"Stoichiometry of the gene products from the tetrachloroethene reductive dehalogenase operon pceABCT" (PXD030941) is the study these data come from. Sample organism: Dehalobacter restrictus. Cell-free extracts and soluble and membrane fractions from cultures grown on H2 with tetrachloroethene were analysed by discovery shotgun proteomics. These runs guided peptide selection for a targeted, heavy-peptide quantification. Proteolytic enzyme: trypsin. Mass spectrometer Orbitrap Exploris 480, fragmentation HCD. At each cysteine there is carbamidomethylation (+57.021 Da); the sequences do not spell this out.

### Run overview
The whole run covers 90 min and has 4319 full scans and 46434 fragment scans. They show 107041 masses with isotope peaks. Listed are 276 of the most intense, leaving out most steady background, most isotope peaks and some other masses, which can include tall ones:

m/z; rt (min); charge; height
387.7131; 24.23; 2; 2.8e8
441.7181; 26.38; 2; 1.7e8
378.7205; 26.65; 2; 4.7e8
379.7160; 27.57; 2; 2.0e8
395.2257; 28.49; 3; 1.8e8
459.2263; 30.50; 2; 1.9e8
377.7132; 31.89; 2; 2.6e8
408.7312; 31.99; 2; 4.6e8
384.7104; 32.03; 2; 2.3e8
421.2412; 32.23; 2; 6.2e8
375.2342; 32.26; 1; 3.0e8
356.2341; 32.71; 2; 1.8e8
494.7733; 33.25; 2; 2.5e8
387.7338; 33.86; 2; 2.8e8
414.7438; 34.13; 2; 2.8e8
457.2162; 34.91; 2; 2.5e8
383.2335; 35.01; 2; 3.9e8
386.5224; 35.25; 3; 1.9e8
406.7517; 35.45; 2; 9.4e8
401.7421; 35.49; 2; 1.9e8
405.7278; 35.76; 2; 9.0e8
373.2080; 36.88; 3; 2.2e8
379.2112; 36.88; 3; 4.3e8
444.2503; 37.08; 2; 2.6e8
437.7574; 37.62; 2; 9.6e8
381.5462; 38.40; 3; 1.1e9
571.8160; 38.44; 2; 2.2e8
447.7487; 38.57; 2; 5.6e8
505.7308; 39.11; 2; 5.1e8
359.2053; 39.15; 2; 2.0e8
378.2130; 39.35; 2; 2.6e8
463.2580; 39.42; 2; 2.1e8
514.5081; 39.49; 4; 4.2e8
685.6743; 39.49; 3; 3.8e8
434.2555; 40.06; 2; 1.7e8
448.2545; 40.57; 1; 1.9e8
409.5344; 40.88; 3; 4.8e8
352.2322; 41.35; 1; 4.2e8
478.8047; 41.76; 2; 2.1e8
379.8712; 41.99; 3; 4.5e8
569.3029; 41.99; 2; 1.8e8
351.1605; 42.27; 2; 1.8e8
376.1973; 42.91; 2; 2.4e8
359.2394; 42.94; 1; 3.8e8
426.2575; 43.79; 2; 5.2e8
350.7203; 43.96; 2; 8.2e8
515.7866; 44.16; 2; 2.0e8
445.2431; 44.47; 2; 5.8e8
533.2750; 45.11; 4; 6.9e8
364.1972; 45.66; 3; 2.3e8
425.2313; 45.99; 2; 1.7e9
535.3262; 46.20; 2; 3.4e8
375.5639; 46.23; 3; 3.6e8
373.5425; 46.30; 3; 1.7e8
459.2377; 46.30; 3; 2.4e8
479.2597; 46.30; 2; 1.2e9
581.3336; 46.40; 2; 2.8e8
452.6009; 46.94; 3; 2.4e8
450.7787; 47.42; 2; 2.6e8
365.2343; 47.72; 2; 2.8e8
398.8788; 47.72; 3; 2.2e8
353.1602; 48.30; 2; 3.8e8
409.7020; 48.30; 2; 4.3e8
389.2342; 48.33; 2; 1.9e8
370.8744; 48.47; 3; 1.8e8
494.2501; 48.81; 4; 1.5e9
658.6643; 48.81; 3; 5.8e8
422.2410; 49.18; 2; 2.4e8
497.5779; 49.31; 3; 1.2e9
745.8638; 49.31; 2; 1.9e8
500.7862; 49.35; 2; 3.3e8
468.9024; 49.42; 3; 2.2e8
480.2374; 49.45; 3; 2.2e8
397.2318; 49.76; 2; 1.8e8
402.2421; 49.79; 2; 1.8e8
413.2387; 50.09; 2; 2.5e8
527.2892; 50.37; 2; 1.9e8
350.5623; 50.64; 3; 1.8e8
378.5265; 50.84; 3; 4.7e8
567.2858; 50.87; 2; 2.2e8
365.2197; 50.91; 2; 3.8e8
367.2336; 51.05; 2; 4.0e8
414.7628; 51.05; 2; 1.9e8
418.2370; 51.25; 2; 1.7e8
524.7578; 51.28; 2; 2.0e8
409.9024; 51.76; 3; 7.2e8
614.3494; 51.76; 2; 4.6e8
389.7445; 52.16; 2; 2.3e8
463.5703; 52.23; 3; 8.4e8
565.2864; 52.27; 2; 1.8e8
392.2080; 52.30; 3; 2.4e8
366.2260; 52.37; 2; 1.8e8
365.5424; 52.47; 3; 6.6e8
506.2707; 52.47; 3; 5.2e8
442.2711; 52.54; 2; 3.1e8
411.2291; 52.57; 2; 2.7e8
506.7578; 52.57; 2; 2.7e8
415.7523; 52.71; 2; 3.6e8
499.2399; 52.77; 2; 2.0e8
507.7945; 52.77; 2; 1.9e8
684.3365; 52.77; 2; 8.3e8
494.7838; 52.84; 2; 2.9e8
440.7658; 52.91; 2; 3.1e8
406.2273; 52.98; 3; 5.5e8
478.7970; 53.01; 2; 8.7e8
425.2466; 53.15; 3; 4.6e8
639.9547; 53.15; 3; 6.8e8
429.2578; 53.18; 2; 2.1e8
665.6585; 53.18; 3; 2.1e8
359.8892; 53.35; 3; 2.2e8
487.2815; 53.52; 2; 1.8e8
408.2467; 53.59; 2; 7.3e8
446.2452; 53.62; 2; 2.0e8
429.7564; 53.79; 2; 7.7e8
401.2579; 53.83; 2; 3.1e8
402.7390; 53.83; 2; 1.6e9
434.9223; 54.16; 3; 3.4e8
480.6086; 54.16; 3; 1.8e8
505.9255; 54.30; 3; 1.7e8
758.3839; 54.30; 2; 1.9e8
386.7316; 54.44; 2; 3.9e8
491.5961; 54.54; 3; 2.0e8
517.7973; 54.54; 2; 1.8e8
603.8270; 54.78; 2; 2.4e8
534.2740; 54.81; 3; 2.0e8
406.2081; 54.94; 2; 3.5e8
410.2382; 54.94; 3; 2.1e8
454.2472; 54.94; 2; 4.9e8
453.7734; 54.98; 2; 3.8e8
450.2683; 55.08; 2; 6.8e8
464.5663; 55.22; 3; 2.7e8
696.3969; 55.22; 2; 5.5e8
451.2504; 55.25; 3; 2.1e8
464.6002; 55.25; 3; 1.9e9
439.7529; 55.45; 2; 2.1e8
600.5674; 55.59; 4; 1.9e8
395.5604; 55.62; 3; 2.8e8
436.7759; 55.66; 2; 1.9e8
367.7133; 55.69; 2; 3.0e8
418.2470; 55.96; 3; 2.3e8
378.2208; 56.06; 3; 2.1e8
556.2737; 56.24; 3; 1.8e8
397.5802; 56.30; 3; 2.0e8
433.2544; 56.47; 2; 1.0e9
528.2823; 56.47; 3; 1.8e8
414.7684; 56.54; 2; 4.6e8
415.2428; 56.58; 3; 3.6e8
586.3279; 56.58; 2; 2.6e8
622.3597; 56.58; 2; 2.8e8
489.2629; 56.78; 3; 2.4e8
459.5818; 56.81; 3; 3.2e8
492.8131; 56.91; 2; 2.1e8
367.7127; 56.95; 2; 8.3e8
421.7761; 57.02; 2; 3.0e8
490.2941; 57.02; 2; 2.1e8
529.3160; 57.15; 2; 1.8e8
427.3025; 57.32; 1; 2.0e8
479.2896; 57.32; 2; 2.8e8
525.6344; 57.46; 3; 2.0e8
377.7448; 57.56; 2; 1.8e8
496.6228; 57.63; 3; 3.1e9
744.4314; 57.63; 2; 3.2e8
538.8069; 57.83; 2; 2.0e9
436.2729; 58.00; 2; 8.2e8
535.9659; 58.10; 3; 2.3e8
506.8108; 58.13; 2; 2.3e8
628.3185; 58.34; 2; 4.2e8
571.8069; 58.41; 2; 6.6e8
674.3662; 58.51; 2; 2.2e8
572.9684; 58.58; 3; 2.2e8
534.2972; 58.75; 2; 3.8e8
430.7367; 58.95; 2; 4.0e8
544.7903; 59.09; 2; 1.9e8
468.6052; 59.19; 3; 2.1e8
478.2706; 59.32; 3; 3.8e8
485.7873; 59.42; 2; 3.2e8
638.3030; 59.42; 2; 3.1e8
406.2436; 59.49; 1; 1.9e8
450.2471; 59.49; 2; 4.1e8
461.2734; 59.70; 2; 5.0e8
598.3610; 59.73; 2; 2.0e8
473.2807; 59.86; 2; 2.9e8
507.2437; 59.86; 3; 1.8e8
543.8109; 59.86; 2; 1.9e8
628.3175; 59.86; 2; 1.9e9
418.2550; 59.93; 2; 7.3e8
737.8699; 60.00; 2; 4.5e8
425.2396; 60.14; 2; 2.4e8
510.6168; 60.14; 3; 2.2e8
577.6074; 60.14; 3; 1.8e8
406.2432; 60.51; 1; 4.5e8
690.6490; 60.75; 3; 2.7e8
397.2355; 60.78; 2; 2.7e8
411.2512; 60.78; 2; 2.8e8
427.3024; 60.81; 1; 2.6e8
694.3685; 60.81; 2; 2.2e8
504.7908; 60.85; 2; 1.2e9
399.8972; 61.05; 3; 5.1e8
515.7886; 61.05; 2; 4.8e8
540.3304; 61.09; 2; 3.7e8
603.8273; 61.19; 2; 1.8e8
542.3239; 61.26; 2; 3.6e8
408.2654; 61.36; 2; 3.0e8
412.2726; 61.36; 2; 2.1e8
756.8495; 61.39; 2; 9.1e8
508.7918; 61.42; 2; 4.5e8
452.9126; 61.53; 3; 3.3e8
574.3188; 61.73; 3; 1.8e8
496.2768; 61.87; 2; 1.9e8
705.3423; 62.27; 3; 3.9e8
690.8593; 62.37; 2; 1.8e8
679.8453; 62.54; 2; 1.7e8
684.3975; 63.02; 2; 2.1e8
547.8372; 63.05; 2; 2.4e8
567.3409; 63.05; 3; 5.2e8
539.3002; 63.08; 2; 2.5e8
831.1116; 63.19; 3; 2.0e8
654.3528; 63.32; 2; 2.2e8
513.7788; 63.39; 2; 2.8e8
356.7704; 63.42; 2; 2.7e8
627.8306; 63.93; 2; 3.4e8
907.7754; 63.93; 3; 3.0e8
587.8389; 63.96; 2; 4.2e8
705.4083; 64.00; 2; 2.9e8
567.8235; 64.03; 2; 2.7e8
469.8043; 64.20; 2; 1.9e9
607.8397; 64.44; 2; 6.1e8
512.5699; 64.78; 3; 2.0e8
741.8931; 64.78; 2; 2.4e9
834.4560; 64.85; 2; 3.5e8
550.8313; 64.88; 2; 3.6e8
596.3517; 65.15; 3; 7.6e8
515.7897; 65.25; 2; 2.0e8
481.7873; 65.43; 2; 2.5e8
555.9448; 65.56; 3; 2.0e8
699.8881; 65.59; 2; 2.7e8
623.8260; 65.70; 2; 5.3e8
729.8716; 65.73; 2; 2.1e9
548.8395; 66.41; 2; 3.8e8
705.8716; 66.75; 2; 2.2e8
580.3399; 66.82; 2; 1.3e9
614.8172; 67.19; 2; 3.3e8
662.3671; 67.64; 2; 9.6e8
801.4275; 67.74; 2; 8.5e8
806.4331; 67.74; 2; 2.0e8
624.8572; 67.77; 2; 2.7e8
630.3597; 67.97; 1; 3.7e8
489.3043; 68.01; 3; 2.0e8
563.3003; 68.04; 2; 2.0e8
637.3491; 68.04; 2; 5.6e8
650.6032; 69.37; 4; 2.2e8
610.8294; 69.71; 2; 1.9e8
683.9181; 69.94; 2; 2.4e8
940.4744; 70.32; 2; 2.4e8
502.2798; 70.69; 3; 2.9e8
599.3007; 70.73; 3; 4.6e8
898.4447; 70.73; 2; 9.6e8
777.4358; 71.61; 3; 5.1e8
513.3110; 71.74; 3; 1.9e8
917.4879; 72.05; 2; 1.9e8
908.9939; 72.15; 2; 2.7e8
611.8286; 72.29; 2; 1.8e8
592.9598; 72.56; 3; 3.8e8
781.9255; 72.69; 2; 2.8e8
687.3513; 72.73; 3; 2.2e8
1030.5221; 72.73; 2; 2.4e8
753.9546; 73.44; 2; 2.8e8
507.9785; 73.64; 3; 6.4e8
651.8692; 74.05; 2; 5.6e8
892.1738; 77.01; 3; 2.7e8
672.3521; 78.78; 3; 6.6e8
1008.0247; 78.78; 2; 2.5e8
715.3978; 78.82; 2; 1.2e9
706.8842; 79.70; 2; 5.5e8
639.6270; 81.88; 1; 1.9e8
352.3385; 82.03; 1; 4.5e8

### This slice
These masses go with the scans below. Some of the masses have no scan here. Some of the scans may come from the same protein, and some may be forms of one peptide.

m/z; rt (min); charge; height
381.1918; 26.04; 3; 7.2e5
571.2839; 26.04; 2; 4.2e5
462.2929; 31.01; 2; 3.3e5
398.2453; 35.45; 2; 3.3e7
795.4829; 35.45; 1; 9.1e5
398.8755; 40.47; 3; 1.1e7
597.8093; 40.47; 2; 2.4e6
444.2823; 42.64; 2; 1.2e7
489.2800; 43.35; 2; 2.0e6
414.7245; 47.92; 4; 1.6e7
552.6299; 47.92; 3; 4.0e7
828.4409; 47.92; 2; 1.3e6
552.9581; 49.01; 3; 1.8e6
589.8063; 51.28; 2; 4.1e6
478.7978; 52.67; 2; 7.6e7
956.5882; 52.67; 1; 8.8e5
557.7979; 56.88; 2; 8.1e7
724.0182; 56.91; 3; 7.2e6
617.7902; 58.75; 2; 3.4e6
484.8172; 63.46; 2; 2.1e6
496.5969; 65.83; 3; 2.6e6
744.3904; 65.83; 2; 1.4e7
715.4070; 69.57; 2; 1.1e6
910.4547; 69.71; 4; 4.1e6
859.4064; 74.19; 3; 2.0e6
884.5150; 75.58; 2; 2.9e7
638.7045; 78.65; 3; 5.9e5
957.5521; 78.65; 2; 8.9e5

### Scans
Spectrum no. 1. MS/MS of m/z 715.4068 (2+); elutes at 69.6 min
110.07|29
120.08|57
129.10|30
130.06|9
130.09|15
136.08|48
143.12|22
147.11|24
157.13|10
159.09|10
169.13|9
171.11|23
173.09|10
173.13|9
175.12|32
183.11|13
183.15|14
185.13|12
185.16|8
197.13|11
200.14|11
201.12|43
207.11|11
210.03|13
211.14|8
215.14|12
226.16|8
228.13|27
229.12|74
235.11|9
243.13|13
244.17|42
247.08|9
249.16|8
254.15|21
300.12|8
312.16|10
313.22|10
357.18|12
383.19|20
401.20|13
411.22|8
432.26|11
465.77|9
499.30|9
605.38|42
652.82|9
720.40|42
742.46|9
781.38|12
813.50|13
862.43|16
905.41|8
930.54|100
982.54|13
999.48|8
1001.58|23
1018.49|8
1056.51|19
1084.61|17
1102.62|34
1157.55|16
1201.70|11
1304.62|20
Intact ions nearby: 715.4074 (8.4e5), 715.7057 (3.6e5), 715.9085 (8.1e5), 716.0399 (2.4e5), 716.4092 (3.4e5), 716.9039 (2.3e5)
Peaks accounted for: 175.12 y1 | 605.38 y5 | 720.40 y6 | 930.54 y8 | 465.77 y8++ | 1001.58 y9 | 1102.62 y10 | 1201.70 y11 | 229.12 b2 | 1084.61 y10-H2O | 411.22 b4-H2O | 201.12 a2 | 383.19 int. PLN[Deamidated]G | 401.20 int. EVTA | 120.08 immonium F
Potential peptides: {"VEVTAPLN[Deamidated]GFLLR": 0.99}
Protein: Ribosome hibernation promoting factor (raiA, A0A857DK96)

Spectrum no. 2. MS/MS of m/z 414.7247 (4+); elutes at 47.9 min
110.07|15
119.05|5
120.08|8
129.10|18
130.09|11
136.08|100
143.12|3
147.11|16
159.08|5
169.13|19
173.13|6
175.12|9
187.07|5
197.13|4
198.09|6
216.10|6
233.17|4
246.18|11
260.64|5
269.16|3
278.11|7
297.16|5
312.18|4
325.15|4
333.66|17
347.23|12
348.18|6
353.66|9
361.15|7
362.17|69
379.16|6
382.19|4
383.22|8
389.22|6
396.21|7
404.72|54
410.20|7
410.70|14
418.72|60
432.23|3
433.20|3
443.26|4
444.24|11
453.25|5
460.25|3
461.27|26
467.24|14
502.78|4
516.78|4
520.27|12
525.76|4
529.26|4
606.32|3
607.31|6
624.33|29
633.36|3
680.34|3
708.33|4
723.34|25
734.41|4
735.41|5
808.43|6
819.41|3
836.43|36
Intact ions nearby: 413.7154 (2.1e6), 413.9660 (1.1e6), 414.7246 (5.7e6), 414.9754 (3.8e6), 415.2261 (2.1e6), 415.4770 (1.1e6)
Peaks accounted for: 147.11 y1 | 246.18 y2 | 347.23 y3 | 461.27 y4 | 624.33 y5 | 529.26 b5 | 333.66 b6++ | 723.34 b7 | 362.17 b7++ | 836.43 b8 | 418.72 b8++ | 467.24 b9++ | 516.78 b10++ | 129.10 y1-H2O | 130.09 y1-NH3 | 443.26 y4-H2O | 444.24 y4-NH3 | 606.32 y5-H2O | 607.31 y5-NH3 | 325.15 b6-NH3++ | 353.66 b7-NH3++ | 819.41 b8-NH3 | 410.20 b8-NH3++ | 808.43 a8 | 169.13 int. PV-CO | 197.13 int. PV | 198.09 int. NT-H2O | 216.10 int. NT | 278.11 int. YN | 361.15 int. YNT-H2O | 379.16 int. YNT | 110.07 immonium H | 136.08 immonium Y
Potential peptides: {"KGDEVHGIPVYNTVK": 0.99}
Protein: Succinate--CoA ligase subunit alpha (GQ588_06380, A0A857DI40)
Looks chimeric with: LFQAAADAETLHAHR (4+), giving 175.12 y1 | 312.18 y2 | 383.22 y3 | 389.22 b3 | 460.25 b4 | 520.27 y4 | 633.36 y5 | 734.41 y6

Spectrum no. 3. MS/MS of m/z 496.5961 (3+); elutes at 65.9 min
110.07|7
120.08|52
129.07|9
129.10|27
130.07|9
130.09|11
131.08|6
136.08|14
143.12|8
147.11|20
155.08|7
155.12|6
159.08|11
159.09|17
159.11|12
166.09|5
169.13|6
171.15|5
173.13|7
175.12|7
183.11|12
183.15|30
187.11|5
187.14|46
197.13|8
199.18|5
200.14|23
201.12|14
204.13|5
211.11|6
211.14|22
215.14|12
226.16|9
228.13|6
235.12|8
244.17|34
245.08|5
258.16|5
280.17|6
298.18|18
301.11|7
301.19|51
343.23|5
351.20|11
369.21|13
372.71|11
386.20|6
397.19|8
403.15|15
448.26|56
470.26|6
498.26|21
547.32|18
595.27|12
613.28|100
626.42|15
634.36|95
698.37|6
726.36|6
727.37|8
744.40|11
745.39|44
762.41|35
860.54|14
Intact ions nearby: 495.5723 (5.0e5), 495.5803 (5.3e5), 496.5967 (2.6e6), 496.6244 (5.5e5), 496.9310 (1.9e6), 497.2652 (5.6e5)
Peaks accounted for: 147.11 y1 | 244.17 y2 | 301.19 y3 | 448.26 y4 | 547.32 y5 | 634.36 y6 | 762.41 y7 | 211.14 b2 | 298.18 b3 | 369.21 b4 | 498.26 b5 | 613.28 b6 | 726.36 b7 | 129.10 y1-H2O | 130.09 y1-NH3 | 226.16 y2-H2O | 744.40 y7-H2O | 745.39 y7-NH3 | 372.71 y7-H2O++ | 280.17 b3-H2O | 351.20 b4-H2O | 595.27 b6-H2O | 183.15 a2 | 470.26 a5 | 698.37 a7 | 131.08 int. SA-CO | 155.08 int. GP | 159.08 int. SA | 159.11 int. SV-CO | 173.13 int. LS-CO | 183.11 int. LS-H2O | 187.11 int. SV | 201.12 int. LS | 245.08 int. ED | 403.15 int. SAED | 120.08 immonium F
Potential peptides: {"PLSAEDLQSVFGPK": 0.99}
Protein: FMN dependent NADH:quinone oxidoreductase (azoR, A0A857DIN3)

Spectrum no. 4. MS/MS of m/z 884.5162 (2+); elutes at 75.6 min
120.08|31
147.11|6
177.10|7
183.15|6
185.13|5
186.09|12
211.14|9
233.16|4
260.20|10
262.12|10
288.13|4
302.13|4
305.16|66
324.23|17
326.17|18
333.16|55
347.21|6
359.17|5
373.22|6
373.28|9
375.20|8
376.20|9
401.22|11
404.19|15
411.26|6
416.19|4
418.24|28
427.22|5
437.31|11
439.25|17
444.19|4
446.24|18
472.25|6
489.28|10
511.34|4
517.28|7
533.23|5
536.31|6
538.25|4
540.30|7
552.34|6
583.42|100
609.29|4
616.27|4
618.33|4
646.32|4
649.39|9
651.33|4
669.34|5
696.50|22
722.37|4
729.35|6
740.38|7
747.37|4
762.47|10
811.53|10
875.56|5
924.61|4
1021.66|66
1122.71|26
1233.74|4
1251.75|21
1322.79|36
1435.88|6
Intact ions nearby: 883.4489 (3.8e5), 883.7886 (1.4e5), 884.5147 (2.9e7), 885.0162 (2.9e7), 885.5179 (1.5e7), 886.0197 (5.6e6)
Peaks accounted for: 147.11 y1 | 260.20 y2 | 373.28 y3 | 583.42 y5 | 696.50 y6 | 811.53 y7 | 924.61 y8 | 1021.66 y9 | 511.34 y9++ | 1122.71 y10 | 1251.75 y11 | 1322.79 y12 | 1435.88 y13 | 186.09 b3 | 333.16 b4 | 446.24 b5 | 517.28 b6 | 646.32 b7 | 747.37 b8 | 1233.74 y11-H2O | 729.35 b8-H2O | 305.16 a4 | 418.24 a5 | 489.28 a6 | 618.33 a7 | 183.15 int. PI-CO | 185.13 int. IA | 211.14 int. PI | 262.12 int. GGF | 302.13 int. AET | 324.23 int. IPI | 326.17 int. PID | 375.20 int. GGFI | 427.22 int. TPID | 437.31 int. IPII | 439.25 int. PIDI | 536.31 int. PIDIP | 649.39 int. PIDIPI | 120.08 immonium F
Potential peptides: {"AGGFIAETPIDIPIILK": 0.99}
Protein: Succinate--CoA ligase subunit alpha (GQ588_06380, A0A857DI40)

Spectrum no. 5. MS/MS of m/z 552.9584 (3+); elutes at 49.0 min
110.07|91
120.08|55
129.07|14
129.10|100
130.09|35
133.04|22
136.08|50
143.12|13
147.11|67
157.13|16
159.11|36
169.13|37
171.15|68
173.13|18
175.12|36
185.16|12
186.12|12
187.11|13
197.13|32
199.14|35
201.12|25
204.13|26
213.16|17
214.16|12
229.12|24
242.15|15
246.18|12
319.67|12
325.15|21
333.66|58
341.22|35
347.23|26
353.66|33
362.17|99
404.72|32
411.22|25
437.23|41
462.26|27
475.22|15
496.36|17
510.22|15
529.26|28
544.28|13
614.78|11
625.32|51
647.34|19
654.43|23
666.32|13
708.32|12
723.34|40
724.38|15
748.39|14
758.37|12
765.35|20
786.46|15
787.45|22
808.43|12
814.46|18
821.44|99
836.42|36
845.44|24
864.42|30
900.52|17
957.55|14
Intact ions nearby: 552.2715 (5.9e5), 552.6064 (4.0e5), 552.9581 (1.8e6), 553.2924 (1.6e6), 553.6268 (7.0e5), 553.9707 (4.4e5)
Against scan 2, the neutral mass is about 0.98 Da heavier. Recurring here: that scan's b5, b6++, b7, b7++, b8, y1, y2 and y3. Moved by the same mass: scan 2's y4 to 462.26, y5 to 625.32.
Peaks accounted for: 147.11 y1 | 246.18 y2 | 347.23 y3 | 462.26 y4 | 625.32 y5 | 724.38 y6 | 821.44 y7 | 411.22 y7++ | 186.12 b2 | 529.26 b5 | 666.32 b6 | 333.66 b6++ | 723.34 b7 | 362.17 b7++ | 836.42 b8 | 129.10 y1-H2O | 130.09 y1-NH3 | 325.15 b6-NH3++ | 353.66 b7-NH3++ | 808.43 a8 | 169.13 int. PV-CO | 173.13 int. TV-CO | 197.13 int. PV | 201.12 int. TV | 229.12 int. EV | 475.22 int. PVYN[Deamidated] | 110.07 immonium H | 136.08 immonium Y
Potential peptides: {"KGDEVHGIPVYN[Deamidated]TVK": 0.99}
Protein: Succinate--CoA ligase subunit alpha (GQ588_06380, A0A857DI40)

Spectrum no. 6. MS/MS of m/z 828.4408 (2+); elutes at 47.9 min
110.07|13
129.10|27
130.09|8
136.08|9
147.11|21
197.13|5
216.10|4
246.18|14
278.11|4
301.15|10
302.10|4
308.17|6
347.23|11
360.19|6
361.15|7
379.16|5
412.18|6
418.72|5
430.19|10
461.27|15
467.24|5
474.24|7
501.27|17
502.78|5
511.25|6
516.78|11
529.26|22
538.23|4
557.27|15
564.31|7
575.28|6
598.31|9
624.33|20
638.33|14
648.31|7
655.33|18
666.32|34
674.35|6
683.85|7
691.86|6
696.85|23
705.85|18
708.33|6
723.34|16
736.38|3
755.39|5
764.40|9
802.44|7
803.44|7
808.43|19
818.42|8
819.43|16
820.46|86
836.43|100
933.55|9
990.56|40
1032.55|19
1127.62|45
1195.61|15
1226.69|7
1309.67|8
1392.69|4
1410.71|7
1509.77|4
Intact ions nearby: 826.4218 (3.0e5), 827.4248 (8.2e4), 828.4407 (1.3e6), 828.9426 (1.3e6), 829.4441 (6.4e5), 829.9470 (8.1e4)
The same neutral mass as scan 2, at another charge and at about the same time. Recurring here: scan 2's b8++, b9++, b10++, y1, y2, y3, y4 and y5.
Peaks accounted for: 147.11 y1 | 246.18 y2 | 347.23 y3 | 461.27 y4 | 624.33 y5 | 820.46 y7 | 933.55 y8 | 990.56 y9 | 1127.62 y10 | 564.31 y10++ | 1226.69 y11 | 764.40 y14++ | 301.15 b3 | 430.19 b4 | 529.26 b5 | 666.32 b6 | 723.34 b7 | 836.43 b8 | 418.72 b8++ | 467.24 b9++ | 1032.55 b10 | 516.78 b10++ | 1195.61 b11 | 598.31 b11++ | 655.33 b12++ | 1410.71 b13 | 705.85 b13++ | 1509.77 b14 | 755.39 b14++ | 129.10 y1-H2O | 130.09 y1-NH3 | 802.44 y7-H2O | 803.44 y7-NH3 | 412.18 b4-H2O | 511.25 b5-H2O | 648.31 b6-H2O | 818.42 b8-H2O | 1392.69 b13-H2O | 696.85 b13-H2O++ | 501.27 a5 | 638.33 a6 | 808.43 a8 | 819.43 precursor-H2O++ | 197.13 int. PV | 216.10 int. NT | 278.11 int. YN | 302.10 int. GDE | 308.17 int. HGI | 360.19 int. PVY | 361.15 int. YNT-H2O | 379.16 int. YNT | 474.24 int. PVYN | 575.28 int. PVYNT | 674.35 int. PVYNTV | 110.07 immonium H | 136.08 immonium Y
Potential peptides: {"KGDEVHGIPVYNTVK": 0.99}
Protein: Succinate--CoA ligase subunit alpha (GQ588_06380, A0A857DI40)

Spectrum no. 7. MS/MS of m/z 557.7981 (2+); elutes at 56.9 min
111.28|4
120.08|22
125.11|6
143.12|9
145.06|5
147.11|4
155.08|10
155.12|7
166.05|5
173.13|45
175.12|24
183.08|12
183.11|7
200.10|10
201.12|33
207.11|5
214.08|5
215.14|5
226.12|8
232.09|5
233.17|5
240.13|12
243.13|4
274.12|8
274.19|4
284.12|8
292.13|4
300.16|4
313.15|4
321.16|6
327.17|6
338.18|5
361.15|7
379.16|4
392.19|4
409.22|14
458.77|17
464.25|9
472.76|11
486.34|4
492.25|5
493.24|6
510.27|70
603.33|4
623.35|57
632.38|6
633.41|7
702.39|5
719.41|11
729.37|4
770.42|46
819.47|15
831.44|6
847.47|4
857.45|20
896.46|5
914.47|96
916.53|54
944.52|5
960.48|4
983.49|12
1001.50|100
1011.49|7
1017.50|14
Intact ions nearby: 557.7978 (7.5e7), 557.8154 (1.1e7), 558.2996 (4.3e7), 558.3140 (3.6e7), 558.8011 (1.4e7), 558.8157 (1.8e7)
Peaks accounted for: 175.12 y1 | 338.18 y2 | 409.22 y3 | 510.27 y4 | 623.35 y5 | 770.42 y6 | 857.45 y7 | 914.47 y8 | 1001.50 y9 | 201.12 b2 | 492.25 b5 | 321.16 y2-NH3 | 392.19 y3-NH3 | 493.24 y4-NH3 | 896.46 y8-H2O | 983.49 y9-H2O | 183.11 b2-H2O | 240.13 b3-H2O | 327.17 b4-H2O | 173.13 a2 | 464.25 a5 | 145.06 int. SG | 214.08 int. SGS-H2O | 215.14 int. IT | 232.09 int. SGS | 274.12 int. GSF-H2O | 292.13 int. GSF | 379.16 int. SGSF | 120.08 immonium F
Potential peptides: {"LSGSFITAYR": 0.99}
Protein: FMN dependent NADH:quinone oxidoreductase (azoR, A0A857DIN3)
Looks chimeric with: AQPGEFVIVR (2+), giving 200.10 b2 | 274.19 y2 | 486.34 y4 | 633.41 y5 | 819.47 y7 | 916.53 y8

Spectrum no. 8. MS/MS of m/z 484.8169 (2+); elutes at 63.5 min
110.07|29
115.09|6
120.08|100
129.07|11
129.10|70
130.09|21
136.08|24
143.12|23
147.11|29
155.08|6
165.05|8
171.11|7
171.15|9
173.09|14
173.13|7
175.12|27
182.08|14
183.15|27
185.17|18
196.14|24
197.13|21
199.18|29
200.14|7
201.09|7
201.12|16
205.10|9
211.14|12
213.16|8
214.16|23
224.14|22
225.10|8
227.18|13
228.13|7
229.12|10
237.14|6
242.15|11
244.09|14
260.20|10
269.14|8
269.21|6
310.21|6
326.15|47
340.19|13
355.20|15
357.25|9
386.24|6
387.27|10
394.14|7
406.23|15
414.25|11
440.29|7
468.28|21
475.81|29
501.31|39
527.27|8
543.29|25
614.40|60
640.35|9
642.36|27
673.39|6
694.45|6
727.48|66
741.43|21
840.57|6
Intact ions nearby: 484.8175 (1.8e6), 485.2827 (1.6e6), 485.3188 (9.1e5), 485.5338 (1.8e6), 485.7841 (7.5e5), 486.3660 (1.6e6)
Peaks accounted for: 175.12 y1 | 387.27 y3 | 501.31 y4 | 614.40 y5 | 727.48 y6 | 840.57 y7 | 242.15 b2 | 224.14 b2-H2O | 214.16 a2 | 475.81 precursor-H2O++ | 440.29 int. LNLV
Potential peptides: {"QLILNLVR": 0.99}
Protein: histidine kinase (GQ588_04760, A0A857DIG5)

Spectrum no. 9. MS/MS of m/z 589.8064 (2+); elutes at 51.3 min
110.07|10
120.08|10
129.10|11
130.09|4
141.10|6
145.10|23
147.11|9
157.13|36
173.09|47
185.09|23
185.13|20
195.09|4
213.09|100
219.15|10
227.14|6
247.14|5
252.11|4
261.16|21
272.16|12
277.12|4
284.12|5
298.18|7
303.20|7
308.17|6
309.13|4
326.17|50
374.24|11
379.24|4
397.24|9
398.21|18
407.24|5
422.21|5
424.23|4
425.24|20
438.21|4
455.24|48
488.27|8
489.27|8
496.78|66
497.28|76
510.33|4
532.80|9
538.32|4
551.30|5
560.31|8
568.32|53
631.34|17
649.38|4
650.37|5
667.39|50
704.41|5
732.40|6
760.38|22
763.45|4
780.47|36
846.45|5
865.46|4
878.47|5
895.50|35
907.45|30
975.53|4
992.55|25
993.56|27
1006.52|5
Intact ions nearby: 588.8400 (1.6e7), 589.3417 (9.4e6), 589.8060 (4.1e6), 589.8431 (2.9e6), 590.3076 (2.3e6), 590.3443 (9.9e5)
Peaks accounted for: 147.11 y1 | 303.20 y3 | 374.24 y4 | 489.27 y5 | 560.31 y6 | 631.34 y7 | 760.38 y8 | 907.45 y9 | 1006.52 y10 | 173.09 b2 | 272.16 b3 | 129.10 y1-H2O | 130.09 y1-NH3 | 145.10 a2 | 120.08 immonium F
Potential peptides: {"TAVFEAADAGVK": 0.99}
Protein: Succinate--CoA ligase subunit alpha (GQ588_06380, A0A857DI40)
Looks chimeric with: LAPDIVLGHNK (2+), giving 185.13 b2 | 261.16 y2 | 398.21 y3 | 455.24 y4 | 568.32 y5 | 667.39 y6 | 780.47 y7 | 895.50 y8 | 992.55 y9

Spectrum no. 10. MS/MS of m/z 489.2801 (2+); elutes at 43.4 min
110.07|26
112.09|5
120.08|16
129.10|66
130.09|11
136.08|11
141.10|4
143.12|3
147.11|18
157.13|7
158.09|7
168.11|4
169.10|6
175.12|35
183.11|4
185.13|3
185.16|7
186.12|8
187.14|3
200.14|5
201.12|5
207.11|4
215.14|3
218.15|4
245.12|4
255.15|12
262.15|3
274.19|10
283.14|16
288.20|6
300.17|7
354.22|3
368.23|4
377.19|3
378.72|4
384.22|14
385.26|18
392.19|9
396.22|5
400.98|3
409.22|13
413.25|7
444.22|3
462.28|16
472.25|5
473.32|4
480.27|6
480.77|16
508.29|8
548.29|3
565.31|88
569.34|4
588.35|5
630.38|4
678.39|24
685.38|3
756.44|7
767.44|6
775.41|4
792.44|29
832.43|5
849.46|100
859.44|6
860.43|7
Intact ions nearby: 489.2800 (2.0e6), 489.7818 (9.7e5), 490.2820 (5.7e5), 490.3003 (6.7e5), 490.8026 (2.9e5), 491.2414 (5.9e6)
Peaks accounted for: 175.12 y1 | 262.15 y2 | 409.22 y3 | 508.29 y4 | 565.31 y5 | 678.39 y6 | 792.44 y7 | 849.46 y8 | 186.12 b2 | 300.17 b3 | 413.25 b4 | 569.34 b6 | 158.09 y1-NH3 | 245.12 y2-NH3 | 392.19 y3-NH3 | 548.29 y5-NH3 | 775.41 y7-NH3 | 832.43 y8-NH3 | 168.11 b2-H2O | 169.10 b2-NH3 | 283.14 b3-NH3 | 396.22 b4-NH3 | 385.26 a4 | 480.27 precursor-H2O++ | 480.77 precursor-NH3++ | 384.22 int. NIGV | 112.09 immonium R-NH3 | 120.08 immonium F
Potential peptides: {"KGNIGVFSR": 0.99}
Protein: Succinate--CoA ligase subunit alpha (GQ588_06380, A0A857DI40)

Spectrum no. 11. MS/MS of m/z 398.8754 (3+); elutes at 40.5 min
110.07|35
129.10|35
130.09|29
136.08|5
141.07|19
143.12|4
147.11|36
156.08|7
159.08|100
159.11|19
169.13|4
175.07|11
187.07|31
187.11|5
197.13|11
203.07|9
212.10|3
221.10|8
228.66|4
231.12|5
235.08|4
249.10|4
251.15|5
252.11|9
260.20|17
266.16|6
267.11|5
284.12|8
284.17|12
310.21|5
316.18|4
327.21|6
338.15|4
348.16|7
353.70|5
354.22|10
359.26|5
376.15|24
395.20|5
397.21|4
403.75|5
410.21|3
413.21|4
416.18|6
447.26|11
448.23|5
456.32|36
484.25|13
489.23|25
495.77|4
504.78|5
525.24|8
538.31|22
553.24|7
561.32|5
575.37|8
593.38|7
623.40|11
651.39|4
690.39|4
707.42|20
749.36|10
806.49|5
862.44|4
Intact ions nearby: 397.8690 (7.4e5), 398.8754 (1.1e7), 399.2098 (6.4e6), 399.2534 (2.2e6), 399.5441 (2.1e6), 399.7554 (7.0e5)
Peaks accounted for: 147.11 y1 | 260.20 y2 | 359.26 y3 | 456.32 y4 | 228.66 y4++ | 593.38 y5 | 707.42 y6 | 354.22 y6++ | 806.49 y7 | 403.75 y7++ | 447.26 y8++ | 504.78 y9++ | 187.07 b2 | 129.10 y1-H2O | 130.09 y1-NH3 | 690.39 y6-NH3 | 495.77 y9-H2O++ | 159.08 a2 | 159.11 int. SV-CO | 169.13 int. PV-CO | 175.07 int. DS-CO | 187.11 int. SV | 197.13 int. PV | 203.07 int. DS | 252.11 int. NH | 310.21 int. PVL | 416.18 int. DSVN | 448.23 int. VNHP | 110.07 immonium H
Potential peptides: {"DADSVNHPVLK": 0.99}
Protein: FMN dependent NADH:quinone oxidoreductase (azoR, A0A857DIN3)

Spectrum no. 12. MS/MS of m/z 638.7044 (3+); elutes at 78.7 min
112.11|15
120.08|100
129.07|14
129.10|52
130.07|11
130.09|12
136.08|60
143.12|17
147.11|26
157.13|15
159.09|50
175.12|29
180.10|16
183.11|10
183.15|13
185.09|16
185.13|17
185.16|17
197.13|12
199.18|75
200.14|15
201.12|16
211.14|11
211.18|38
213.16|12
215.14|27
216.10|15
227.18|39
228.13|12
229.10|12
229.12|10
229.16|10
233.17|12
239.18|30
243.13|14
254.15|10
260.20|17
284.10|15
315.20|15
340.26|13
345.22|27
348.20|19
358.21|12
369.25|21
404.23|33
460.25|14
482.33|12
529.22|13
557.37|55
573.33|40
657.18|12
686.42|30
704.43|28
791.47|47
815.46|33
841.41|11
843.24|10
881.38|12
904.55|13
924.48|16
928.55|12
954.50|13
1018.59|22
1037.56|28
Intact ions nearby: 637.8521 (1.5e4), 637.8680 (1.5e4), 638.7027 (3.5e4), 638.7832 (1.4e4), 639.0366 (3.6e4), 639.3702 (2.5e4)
Peaks accounted for: 147.11 y1 | 260.20 y2 | 557.37 y5 | 704.43 y6 | 791.47 y7 | 904.55 y8 | 1018.59 y9 | 227.18 b2 | 340.26 b3 | 482.33 b5 | 129.10 y1-H2O | 130.09 y1-NH3 | 686.42 y6-H2O | 199.18 a2 | 369.25 int. IIAA | 529.22 int. PMWN | 120.08 immonium F | 159.09 immonium W
Potential peptides: {"IIIAAPMWNLSFPSILK": 0.99}
Protein: FMN dependent NADH:quinone oxidoreductase (azoR, A0A857DIN3)

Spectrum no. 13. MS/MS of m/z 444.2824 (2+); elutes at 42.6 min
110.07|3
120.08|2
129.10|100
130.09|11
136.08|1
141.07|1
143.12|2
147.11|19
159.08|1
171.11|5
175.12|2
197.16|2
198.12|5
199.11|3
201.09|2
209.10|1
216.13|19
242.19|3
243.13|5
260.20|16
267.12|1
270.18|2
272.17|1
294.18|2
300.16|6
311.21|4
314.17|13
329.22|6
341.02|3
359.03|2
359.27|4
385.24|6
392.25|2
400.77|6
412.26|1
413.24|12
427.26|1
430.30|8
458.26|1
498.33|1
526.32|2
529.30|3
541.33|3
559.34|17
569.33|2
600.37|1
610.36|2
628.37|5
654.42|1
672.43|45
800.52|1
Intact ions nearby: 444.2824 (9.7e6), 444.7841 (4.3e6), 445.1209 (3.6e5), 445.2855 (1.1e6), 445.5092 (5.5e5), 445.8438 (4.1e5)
Peaks accounted for: 147.11 y1 | 260.20 y2 | 359.27 y3 | 430.30 y4 | 559.34 y5 | 672.43 y6 | 800.52 y7 | 400.77 y7++ | 216.13 b2 | 329.22 b3 | 458.26 b4 | 529.30 b5 | 628.37 b6 | 129.10 y1-H2O | 130.09 y1-NH3 | 242.19 y2-H2O | 541.33 y5-H2O | 654.42 y6-H2O | 392.25 y7-NH3++ | 198.12 b2-H2O | 199.11 b2-NH3 | 311.21 b3-H2O | 610.36 b6-H2O | 600.37 a6 | 143.12 int. AV-CO | 171.11 int. AV | 201.09 int. EA | 243.13 int. IE | 300.16 int. EAV | 314.17 int. IEA | 413.24 int. IEAV
Potential peptides: {"SKIEAVLK": 0.99}
Protein: Succinate--CoA ligase subunit alpha (GQ588_06380, A0A857DI40)

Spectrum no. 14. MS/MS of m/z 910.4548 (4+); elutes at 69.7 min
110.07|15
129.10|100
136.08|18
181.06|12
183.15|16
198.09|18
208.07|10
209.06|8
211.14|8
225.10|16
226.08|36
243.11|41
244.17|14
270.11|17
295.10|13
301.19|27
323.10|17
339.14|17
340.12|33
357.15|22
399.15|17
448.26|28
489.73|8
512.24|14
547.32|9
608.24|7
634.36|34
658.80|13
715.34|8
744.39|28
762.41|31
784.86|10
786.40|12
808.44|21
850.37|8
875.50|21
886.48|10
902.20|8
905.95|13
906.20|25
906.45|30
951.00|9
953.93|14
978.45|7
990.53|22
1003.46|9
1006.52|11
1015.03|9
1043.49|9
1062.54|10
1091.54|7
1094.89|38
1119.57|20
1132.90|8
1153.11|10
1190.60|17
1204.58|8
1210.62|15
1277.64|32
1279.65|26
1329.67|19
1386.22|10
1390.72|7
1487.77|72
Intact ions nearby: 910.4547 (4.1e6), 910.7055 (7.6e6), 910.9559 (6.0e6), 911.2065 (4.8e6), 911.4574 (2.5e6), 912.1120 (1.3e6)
Against scan 3, this peptide measures about 2151.02 Da heavier. Recurring here: that scan's y2, y3, y4, y5, y6 and y7.
Peaks accounted for: 244.17 y2 | 301.19 y3 | 448.26 y4 | 547.32 y5 | 634.36 y6 | 762.41 y7 | 875.50 y8 | 990.53 y9 | 1119.57 y10 | 1190.60 y11 | 1277.64 y12 | 1390.72 y13 | 1487.77 y14 | 744.39 y14++ | 808.44 y15++ | 886.48 y17++ | 951.00 y18++ | 1015.03 y19++ | 1153.11 y21++ | 1210.62 y22++ | 1329.67 y24++ | 1386.22 y25++ | 1062.54 y29+++ | 1094.89 y30+++ | 1132.90 y31+++ | 243.11 b2 | 357.15 b3 | 129.10 y1-H2O | 1006.52 y19-NH3++ | 225.10 b2-H2O | 226.08 b2-NH3 | 339.14 b3-H2O | 340.12 b3-NH3 | 608.24 b6-H2O | 850.37 b8-H2O | 658.80 b12-H2O++ | 715.34 b13-H2O++ | 953.93 b17-H2O++ | 1003.46 b18-H2O++ | 905.95 precursor-H2O++++ | 906.20 precursor-NH3++++ | 183.15 int. PL-CO | 211.14 int. PL | 270.11 int. PGD | 399.15 int. PGDE | 512.24 int. PGDEI | 110.07 immonium H | 136.08 immonium Y | 906.45 precursor-NH3++++ iso1
Potential peptides: {"QNNPGDEIITHDLYQEGVKPLSAEDLQSVFGPK": 0.99}
Protein: FMN dependent NADH:quinone oxidoreductase (azoR, A0A857DIN3)

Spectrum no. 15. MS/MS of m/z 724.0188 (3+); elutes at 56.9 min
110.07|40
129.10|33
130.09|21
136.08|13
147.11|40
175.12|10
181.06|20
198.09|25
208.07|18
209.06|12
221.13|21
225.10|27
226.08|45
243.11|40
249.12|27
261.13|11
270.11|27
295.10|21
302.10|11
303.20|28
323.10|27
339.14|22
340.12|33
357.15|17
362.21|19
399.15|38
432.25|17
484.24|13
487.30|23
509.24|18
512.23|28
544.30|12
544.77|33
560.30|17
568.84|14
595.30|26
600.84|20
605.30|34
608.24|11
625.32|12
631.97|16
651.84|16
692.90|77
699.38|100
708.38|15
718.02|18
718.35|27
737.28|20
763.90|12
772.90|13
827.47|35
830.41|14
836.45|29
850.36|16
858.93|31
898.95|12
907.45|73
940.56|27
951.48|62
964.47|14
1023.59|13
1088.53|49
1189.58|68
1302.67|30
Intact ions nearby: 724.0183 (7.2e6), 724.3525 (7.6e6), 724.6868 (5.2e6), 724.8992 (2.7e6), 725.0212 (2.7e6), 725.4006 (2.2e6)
Relative to scan 14, the neutral mass is about 1468.76 Da lighter. Shared peaks include that scan's b2 and b3. Shifted by that mass, divided by the ion's charge: that scan's y24++ to 595.30 (y10++ here), y25++ to 651.84 (y11++ here), y30+++ to 605.30 (y16+++ here).
Peaks accounted for: 147.11 y1 | 303.20 y3 | 432.25 y4 | 560.30 y5 | 836.45 y7 | 951.48 y8 | 1088.53 y9 | 544.77 y9++ | 1189.58 y10 | 595.30 y10++ | 1302.67 y11 | 651.84 y11++ | 708.38 y12++ | 772.90 y13++ | 830.41 y14++ | 858.93 y15++ | 907.45 y16++ | 605.30 y16+++ | 964.47 y17++ | 243.11 b2 | 357.15 b3 | 129.10 y1-H2O | 130.09 y1-NH3 | 699.38 y12-H2O++ | 763.90 y13-H2O++ | 898.95 y16-NH3++ | 225.10 b2-H2O | 226.08 b2-NH3 | 339.14 b3-H2O | 340.12 b3-NH3 | 608.24 b6-H2O | 737.28 b7-H2O | 718.02 precursor-H2O+++ | 718.35 precursor-NH3+++ | 270.11 int. PGD | 302.10 int. GDE | 399.15 int. PGDE | 512.23 int. PGDEI | 625.32 int. PGDEII | 110.07 immonium H | 136.08 immonium Y
Potential peptides: {"QNNPGDEIITHDLYQEGVK": 0.99}
Protein: FMN dependent NADH:quinone oxidoreductase (azoR, A0A857DIN3)

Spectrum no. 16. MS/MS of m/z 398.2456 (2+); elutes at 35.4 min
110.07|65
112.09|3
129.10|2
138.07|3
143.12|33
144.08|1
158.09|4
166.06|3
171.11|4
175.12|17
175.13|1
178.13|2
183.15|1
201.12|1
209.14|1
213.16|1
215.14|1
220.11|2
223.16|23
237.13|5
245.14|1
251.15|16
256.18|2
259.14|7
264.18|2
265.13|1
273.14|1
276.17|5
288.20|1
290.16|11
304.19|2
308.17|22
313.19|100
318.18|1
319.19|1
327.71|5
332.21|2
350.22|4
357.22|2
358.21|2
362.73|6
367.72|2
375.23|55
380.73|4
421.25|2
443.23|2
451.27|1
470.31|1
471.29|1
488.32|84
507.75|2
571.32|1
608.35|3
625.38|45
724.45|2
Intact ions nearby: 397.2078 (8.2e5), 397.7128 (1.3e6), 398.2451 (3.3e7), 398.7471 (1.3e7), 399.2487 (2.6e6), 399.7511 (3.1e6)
Peaks accounted for: 175.12 y1 | 276.17 y2 | 375.23 y3 | 488.32 y4 | 625.38 y5 | 313.19 y5++ | 724.45 y6 | 362.73 y6++ | 171.11 b2 | 308.17 b3 | 421.25 b4 | 158.09 y1-NH3 | 259.14 y2-NH3 | 357.22 y3-H2O | 358.21 y3-NH3 | 470.31 y4-H2O | 471.29 y4-NH3 | 608.35 y5-NH3 | 304.19 y5-H2O++ | 290.16 b3-H2O | 143.12 a2 | 201.12 int. VT | 209.14 int. VH-CO | 213.16 int. IV | 223.16 int. HI-CO | 237.13 int. VH | 251.15 int. HI | 350.22 int. VHI | 451.27 int. HIVT | 110.07 immonium H | 112.09 immonium R-NH3
Potential peptides: {"AVHIVTR": 0.99}
Protein: FMN dependent NADH:quinone oxidoreductase (azoR, A0A857DIN3)

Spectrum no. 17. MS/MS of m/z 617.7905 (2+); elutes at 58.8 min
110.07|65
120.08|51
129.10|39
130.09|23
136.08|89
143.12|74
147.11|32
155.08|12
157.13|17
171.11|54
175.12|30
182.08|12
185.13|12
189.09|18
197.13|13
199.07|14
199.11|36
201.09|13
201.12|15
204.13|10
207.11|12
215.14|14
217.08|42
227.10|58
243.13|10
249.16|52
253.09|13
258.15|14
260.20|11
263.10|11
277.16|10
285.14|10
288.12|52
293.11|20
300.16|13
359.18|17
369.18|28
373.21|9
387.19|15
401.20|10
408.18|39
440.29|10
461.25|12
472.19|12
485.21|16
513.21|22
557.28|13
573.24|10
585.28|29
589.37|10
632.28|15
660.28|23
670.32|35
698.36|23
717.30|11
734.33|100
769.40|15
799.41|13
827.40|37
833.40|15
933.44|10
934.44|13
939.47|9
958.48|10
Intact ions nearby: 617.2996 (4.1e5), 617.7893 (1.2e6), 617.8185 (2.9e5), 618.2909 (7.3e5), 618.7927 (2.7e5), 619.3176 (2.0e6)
Peaks accounted for: 182.08 y1 | 408.18 y3 | 472.19 b5 | 585.28 b6 | 698.36 b7 | 827.40 b8 | 293.11 y2-H2O | 557.28 a6 | 799.41 a8 | 110.07 immonium H | 136.08 immonium Y
Potential peptides: {"HGGYGLLEPEY": 0.99}
Protein: Ribosome hibernation promoting factor (raiA, A0A857DK96)

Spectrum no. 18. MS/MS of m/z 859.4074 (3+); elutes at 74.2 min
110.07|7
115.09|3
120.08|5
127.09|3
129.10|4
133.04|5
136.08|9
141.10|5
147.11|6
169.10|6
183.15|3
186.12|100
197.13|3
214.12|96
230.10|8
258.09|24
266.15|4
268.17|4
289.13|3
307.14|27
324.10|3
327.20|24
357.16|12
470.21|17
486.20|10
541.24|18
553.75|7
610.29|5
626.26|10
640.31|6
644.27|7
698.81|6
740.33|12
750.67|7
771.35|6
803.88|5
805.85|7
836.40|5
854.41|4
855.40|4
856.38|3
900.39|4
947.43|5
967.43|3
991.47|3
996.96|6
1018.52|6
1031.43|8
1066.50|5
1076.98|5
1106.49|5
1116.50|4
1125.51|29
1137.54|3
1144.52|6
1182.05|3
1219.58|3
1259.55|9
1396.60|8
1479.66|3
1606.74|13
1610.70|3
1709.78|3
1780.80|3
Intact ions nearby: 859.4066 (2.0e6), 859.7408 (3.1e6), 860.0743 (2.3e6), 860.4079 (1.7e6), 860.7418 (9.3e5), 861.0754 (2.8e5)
Peaks accounted for: 147.11 y1 | 307.14 y2 | 470.21 y3 | 541.24 y4 | 640.31 y5 | 771.35 y6 | 900.39 y7 | 1031.43 y8 | 1144.52 y9 | 1259.55 y10 | 1396.60 y11 | 698.81 y11++ | 1606.74 y13 | 803.88 y13++ | 947.43 y16++ | 996.96 y17++ | 1076.98 y18++ | 1125.51 y19++ | 750.67 y19+++ | 1182.05 y20++ | 214.12 b2 | 327.20 b3 | 129.10 y1-H2O | 289.13 y2-H2O | 1116.50 y19-H2O++ | 186.12 a2 | 230.10 int. PC-CO | 258.09 int. PC | 324.10 int. YC | 357.16 int. PCV | 486.20 int. PCVE | 644.27 int. PCVEGT | 110.07 immonium H | 133.04 immonium C(cam) | 136.08 immonium Y
Potential peptides: {"NVIPCVEGTPIHDIMEMVAYCK": 0.99}
Protein: Succinate--CoA ligase subunit alpha (GQ588_06380, A0A857DI40)

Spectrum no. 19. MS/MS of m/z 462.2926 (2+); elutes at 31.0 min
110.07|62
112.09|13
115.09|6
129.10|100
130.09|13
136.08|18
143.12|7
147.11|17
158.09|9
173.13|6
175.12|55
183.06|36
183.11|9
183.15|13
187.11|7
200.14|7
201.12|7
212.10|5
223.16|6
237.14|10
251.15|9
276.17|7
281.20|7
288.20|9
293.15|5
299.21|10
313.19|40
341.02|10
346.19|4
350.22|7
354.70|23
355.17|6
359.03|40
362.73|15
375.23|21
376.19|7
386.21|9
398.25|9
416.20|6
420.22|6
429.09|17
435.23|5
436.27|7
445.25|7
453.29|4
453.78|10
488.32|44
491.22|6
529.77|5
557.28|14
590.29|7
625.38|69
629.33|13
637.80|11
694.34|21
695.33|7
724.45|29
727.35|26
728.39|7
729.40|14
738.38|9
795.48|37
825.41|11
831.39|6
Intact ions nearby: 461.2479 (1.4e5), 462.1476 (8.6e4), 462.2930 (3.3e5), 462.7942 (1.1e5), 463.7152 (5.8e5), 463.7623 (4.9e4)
Relative to scan 16, this peptide measures about 128.09 Da heavier. Shared peaks include that scan's y1, y2, y3, y4, y5, y5++, y6 and y6++. Moved by the same mass: that scan's b2 to 299.21 (b3 here), b3 to 436.27 (b4 here).
Peaks accounted for: 175.12 y1 | 276.17 y2 | 375.23 y3 | 488.32 y4 | 625.38 y5 | 313.19 y5++ | 724.45 y6 | 362.73 y6++ | 795.48 y7 | 398.25 y7++ | 200.14 b2 | 299.21 b3 | 436.27 b4 | 158.09 y1-NH3 | 183.11 b2-NH3 | 281.20 b3-H2O | 453.78 precursor-NH3++ | 173.13 int. VT-CO | 201.12 int. VT | 223.16 int. HI-CO | 237.14 int. VH | 251.15 int. HI | 350.22 int. VHI | 110.07 immonium H | 112.09 immonium R-NH3
Potential peptides: {"KAVHIVTR": 0.99}
Protein: FMN dependent NADH:quinone oxidoreductase (azoR, A0A857DIN3)

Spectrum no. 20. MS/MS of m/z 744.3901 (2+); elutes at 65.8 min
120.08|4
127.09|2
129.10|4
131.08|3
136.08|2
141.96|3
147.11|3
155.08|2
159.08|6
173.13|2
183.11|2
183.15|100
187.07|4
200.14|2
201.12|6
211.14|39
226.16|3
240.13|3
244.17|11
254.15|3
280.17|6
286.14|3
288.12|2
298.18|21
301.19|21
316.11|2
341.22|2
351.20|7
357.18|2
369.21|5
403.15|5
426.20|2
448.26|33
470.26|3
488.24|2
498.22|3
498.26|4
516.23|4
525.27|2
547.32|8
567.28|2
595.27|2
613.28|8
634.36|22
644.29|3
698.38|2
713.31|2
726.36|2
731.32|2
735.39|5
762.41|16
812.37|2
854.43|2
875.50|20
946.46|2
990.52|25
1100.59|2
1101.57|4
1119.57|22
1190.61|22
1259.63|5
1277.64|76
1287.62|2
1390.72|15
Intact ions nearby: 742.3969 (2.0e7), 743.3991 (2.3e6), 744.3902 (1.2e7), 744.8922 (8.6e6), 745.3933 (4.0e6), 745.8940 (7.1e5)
The same neutral mass as scan 3, at another charge and at about the same time. The peaks in common include scan 3's b7, y1, y2, y3, y4, y5, y6 and y7.
Peaks accounted for: 147.11 y1 | 244.17 y2 | 301.19 y3 | 448.26 y4 | 547.32 y5 | 634.36 y6 | 762.41 y7 | 875.50 y8 | 990.52 y9 | 1119.57 y10 | 1190.61 y11 | 1277.64 y12 | 1390.72 y13 | 211.14 b2 | 298.18 b3 | 369.21 b4 | 498.26 b5 | 613.28 b6 | 726.36 b7 | 854.43 b8 | 129.10 y1-H2O | 226.16 y2-H2O | 1101.57 y10-H2O | 1259.63 y12-H2O | 280.17 b3-H2O | 351.20 b4-H2O | 595.27 b6-H2O | 183.15 a2 | 341.22 a4 | 470.26 a5 | 735.39 precursor-H2O++ | 127.09 int. GP-CO | 131.08 int. SA-CO | 155.08 int. GP | 159.08 int. SA | 173.13 int. LS-CO | 183.11 int. LS-H2O | 201.12 int. LS | 288.12 int. SAE | 316.11 int. AED | 357.18 int. DLQ | 403.15 int. SAED | 120.08 immonium F
Potential peptides: {"PLSAEDLQSVFGPK": 0.99}
Protein: FMN dependent NADH:quinone oxidoreductase (azoR, A0A857DIN3)

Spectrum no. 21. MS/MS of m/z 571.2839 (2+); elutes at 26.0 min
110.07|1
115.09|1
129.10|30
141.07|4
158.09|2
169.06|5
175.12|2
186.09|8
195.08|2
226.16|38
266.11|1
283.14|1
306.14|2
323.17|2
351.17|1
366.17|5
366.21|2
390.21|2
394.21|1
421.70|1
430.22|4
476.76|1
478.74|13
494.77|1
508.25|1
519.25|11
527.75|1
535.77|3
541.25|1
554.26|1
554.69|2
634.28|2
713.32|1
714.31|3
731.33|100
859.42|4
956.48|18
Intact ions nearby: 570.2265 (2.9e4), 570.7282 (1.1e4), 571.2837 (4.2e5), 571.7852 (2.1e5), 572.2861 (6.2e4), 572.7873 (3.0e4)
Peaks accounted for: 175.12 y1 | 390.21 y3 | 519.25 y4 | 634.28 y5 | 731.33 y6 | 366.17 y6++ | 859.42 y7 | 430.22 y7++ | 956.48 y8 | 478.74 y8++ | 535.77 y9++ | 186.09 b2 | 283.14 b3 | 713.32 y6-H2O | 714.31 y6-NH3 | 421.70 y7-NH3++ | 169.06 b2-NH3 | 266.11 b3-NH3 | 394.21 b4-NH3 | 158.09 a2 | 226.16 int. PK
Potential peptides: {"ANPKPDEQSR": 0.99}
Protein: FMN dependent NADH:quinone oxidoreductase (azoR, A0A857DIN3)

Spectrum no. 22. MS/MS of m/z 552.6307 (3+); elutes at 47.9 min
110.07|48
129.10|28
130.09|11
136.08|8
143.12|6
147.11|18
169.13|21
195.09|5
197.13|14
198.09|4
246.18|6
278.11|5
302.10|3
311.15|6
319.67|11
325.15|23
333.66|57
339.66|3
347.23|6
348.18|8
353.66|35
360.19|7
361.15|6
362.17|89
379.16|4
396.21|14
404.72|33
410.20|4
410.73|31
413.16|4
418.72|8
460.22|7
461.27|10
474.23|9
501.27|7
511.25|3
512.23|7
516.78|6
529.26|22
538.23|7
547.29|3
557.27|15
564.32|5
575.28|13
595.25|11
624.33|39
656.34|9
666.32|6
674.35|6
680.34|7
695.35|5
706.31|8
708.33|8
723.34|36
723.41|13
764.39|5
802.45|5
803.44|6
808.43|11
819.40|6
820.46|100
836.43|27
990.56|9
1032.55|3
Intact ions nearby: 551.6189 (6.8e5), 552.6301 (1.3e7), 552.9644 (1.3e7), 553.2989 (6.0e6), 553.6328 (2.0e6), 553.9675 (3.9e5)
The same neutral mass as scan 2, in a different charge state and at about the same time. Recurring here: that scan's b8, b8++, b10++, y1, y2, y3, y4 and y5.
Peaks accounted for: 147.11 y1 | 246.18 y2 | 347.23 y3 | 461.27 y4 | 624.33 y5 | 723.41 y6 | 820.46 y7 | 410.73 y7++ | 990.56 y9 | 564.32 y10++ | 764.39 y14++ | 529.26 b5 | 666.32 b6 | 333.66 b6++ | 723.34 b7 | 362.17 b7++ | 836.43 b8 | 418.72 b8++ | 1032.55 b10 | 516.78 b10++ | 129.10 y1-H2O | 130.09 y1-NH3 | 802.45 y7-H2O | 413.16 b4-NH3 | 511.25 b5-H2O | 512.23 b5-NH3 | 325.15 b6-NH3++ | 706.31 b7-NH3 | 353.66 b7-NH3++ | 819.40 b8-NH3 | 410.20 b8-NH3++ | 501.27 a5 | 695.35 a7 | 808.43 a8 | 169.13 int. PV-CO | 195.09 int. HG | 197.13 int. PV | 278.11 int. YN | 302.10 int. GDE | 360.19 int. PVY | 361.15 int. YNT-H2O | 379.16 int. YNT | 474.23 int. PVYN | 575.28 int. PVYNT | 674.35 int. PVYNTV | 110.07 immonium H | 136.08 immonium Y
Potential peptides: {"KGDEVHGIPVYNTVK": 0.99}
Protein: Succinate--CoA ligase subunit alpha (GQ588_06380, A0A857DI40)

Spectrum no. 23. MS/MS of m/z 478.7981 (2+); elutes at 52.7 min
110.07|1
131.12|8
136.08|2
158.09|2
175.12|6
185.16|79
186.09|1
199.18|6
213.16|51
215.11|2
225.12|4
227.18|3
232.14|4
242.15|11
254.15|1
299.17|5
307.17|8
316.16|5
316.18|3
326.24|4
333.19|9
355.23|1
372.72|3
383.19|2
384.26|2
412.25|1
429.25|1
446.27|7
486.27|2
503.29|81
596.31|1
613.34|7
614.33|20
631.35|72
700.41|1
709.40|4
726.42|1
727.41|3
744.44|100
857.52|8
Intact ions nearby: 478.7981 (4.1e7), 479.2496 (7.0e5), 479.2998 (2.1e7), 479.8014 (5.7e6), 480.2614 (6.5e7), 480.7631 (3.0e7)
Peaks accounted for: 175.12 y1 | 232.14 y2 | 333.19 y3 | 446.27 y4 | 503.29 y5 | 631.35 y6 | 316.18 y6++ | 744.44 y7 | 372.72 y7++ | 857.52 y8 | 213.16 b2 | 326.24 b3 | 158.09 y1-NH3 | 215.11 y2-NH3 | 316.16 y3-NH3 | 429.25 y4-NH3 | 486.27 y5-NH3 | 613.34 y6-H2O | 614.33 y6-NH3 | 307.17 y6-H2O++ | 726.42 y7-H2O | 727.41 y7-NH3 | 185.16 a2 | 186.09 int. QG | 199.18 int. II-CO | 227.18 int. II | 242.15 int. IQ | 299.17 int. IQG | 355.23 int. IIQ | 412.25 int. IIQG
Potential peptides: {"VIIQGITGR": 0.99}
Protein: Succinate--CoA ligase subunit alpha (GQ588_06380, A0A857DI40)

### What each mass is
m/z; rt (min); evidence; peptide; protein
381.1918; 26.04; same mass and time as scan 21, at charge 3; ANPKPDEQSR; azoR
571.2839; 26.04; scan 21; ANPKPDEQSR; azoR
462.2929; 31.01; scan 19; KAVHIVTR; azoR
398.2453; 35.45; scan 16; AVHIVTR; azoR
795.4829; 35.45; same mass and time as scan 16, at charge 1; AVHIVTR; azoR
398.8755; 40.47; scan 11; DADSVNHPVLK; azoR
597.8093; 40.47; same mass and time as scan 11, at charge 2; DADSVNHPVLK; azoR
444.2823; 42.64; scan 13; SKIEAVLK; Succinate--CoA ligase subunit alpha (A0A857DI40)
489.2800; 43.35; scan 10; KGNIGVFSR; Succinate--CoA ligase subunit alpha (A0A857DI40)
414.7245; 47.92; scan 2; KGDEVHGIPVYNTVK; Succinate--CoA ligase subunit alpha (A0A857DI40)
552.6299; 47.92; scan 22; KGDEVHGIPVYNTVK; Succinate--CoA ligase subunit alpha (A0A857DI40)
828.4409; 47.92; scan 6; KGDEVHGIPVYNTVK; Succinate--CoA ligase subunit alpha (A0A857DI40)
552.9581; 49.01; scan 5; KGDEVHGIPVYN[Deamidated]TVK; Succinate--CoA ligase subunit alpha (A0A857DI40)
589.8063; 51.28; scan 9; TAVFEAADAGVK; Succinate--CoA ligase subunit alpha (A0A857DI40)
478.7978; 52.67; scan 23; VIIQGITGR; Succinate--CoA ligase subunit alpha (A0A857DI40)
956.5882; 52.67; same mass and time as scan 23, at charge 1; VIIQGITGR; Succinate--CoA ligase subunit alpha (A0A857DI40)
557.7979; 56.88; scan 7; LSGSFITAYR; azoR
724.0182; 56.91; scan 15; QNNPGDEIITHDLYQEGVK; azoR
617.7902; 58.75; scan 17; HGGYGLLEPEY; raiA
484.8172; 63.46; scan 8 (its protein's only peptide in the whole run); QLILNLVR; histidine kinase (A0A857DIG5) (rests on one peptide)
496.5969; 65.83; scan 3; PLSAEDLQSVFGPK; azoR
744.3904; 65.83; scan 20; PLSAEDLQSVFGPK; azoR
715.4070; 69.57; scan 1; VEVTAPLN[Deamidated]GFLLR; raiA
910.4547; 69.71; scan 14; QNNPGDEIITHDLYQEGVKPLSAEDLQSVFGPK; azoR
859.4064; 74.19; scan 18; NVIPCVEGTPIHDIMEMVAYCK; Succinate--CoA ligase subunit alpha (A0A857DI40)
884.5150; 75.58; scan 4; AGGFIAETPIDIPIILK; Succinate--CoA ligase subunit alpha (A0A857DI40)
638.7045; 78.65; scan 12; IIIAAPMWNLSFPSILK; azoR
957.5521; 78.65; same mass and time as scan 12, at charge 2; IIIAAPMWNLSFPSILK; azoR

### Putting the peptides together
- Scans 1 and 17: 2 peptides of Ribosome hibernation promoting factor (raiA, A0A857DK96). These scans cover residues 50-62 and 166-176 of its 176 residues.
- Scans 2, 4, 5, 6, 9, 10, 13, 18, 22 and 23: 7 peptides of Succinate--CoA ligase subunit alpha (GQ588_06380, A0A857DI40). These scans cover residues 11-19, 44-58, 81-114, 152-160 and 269-293 of its 298 residues.
- Scans 3, 7, 11, 12, 14, 15, 16, 19, 20 and 21: 9 peptides of FMN dependent NADH:quinone oxidoreductase (azoR, A0A857DIN3). These scans cover residues 9-18, 22-75, 86-102 and 130-137 of its 201 residues.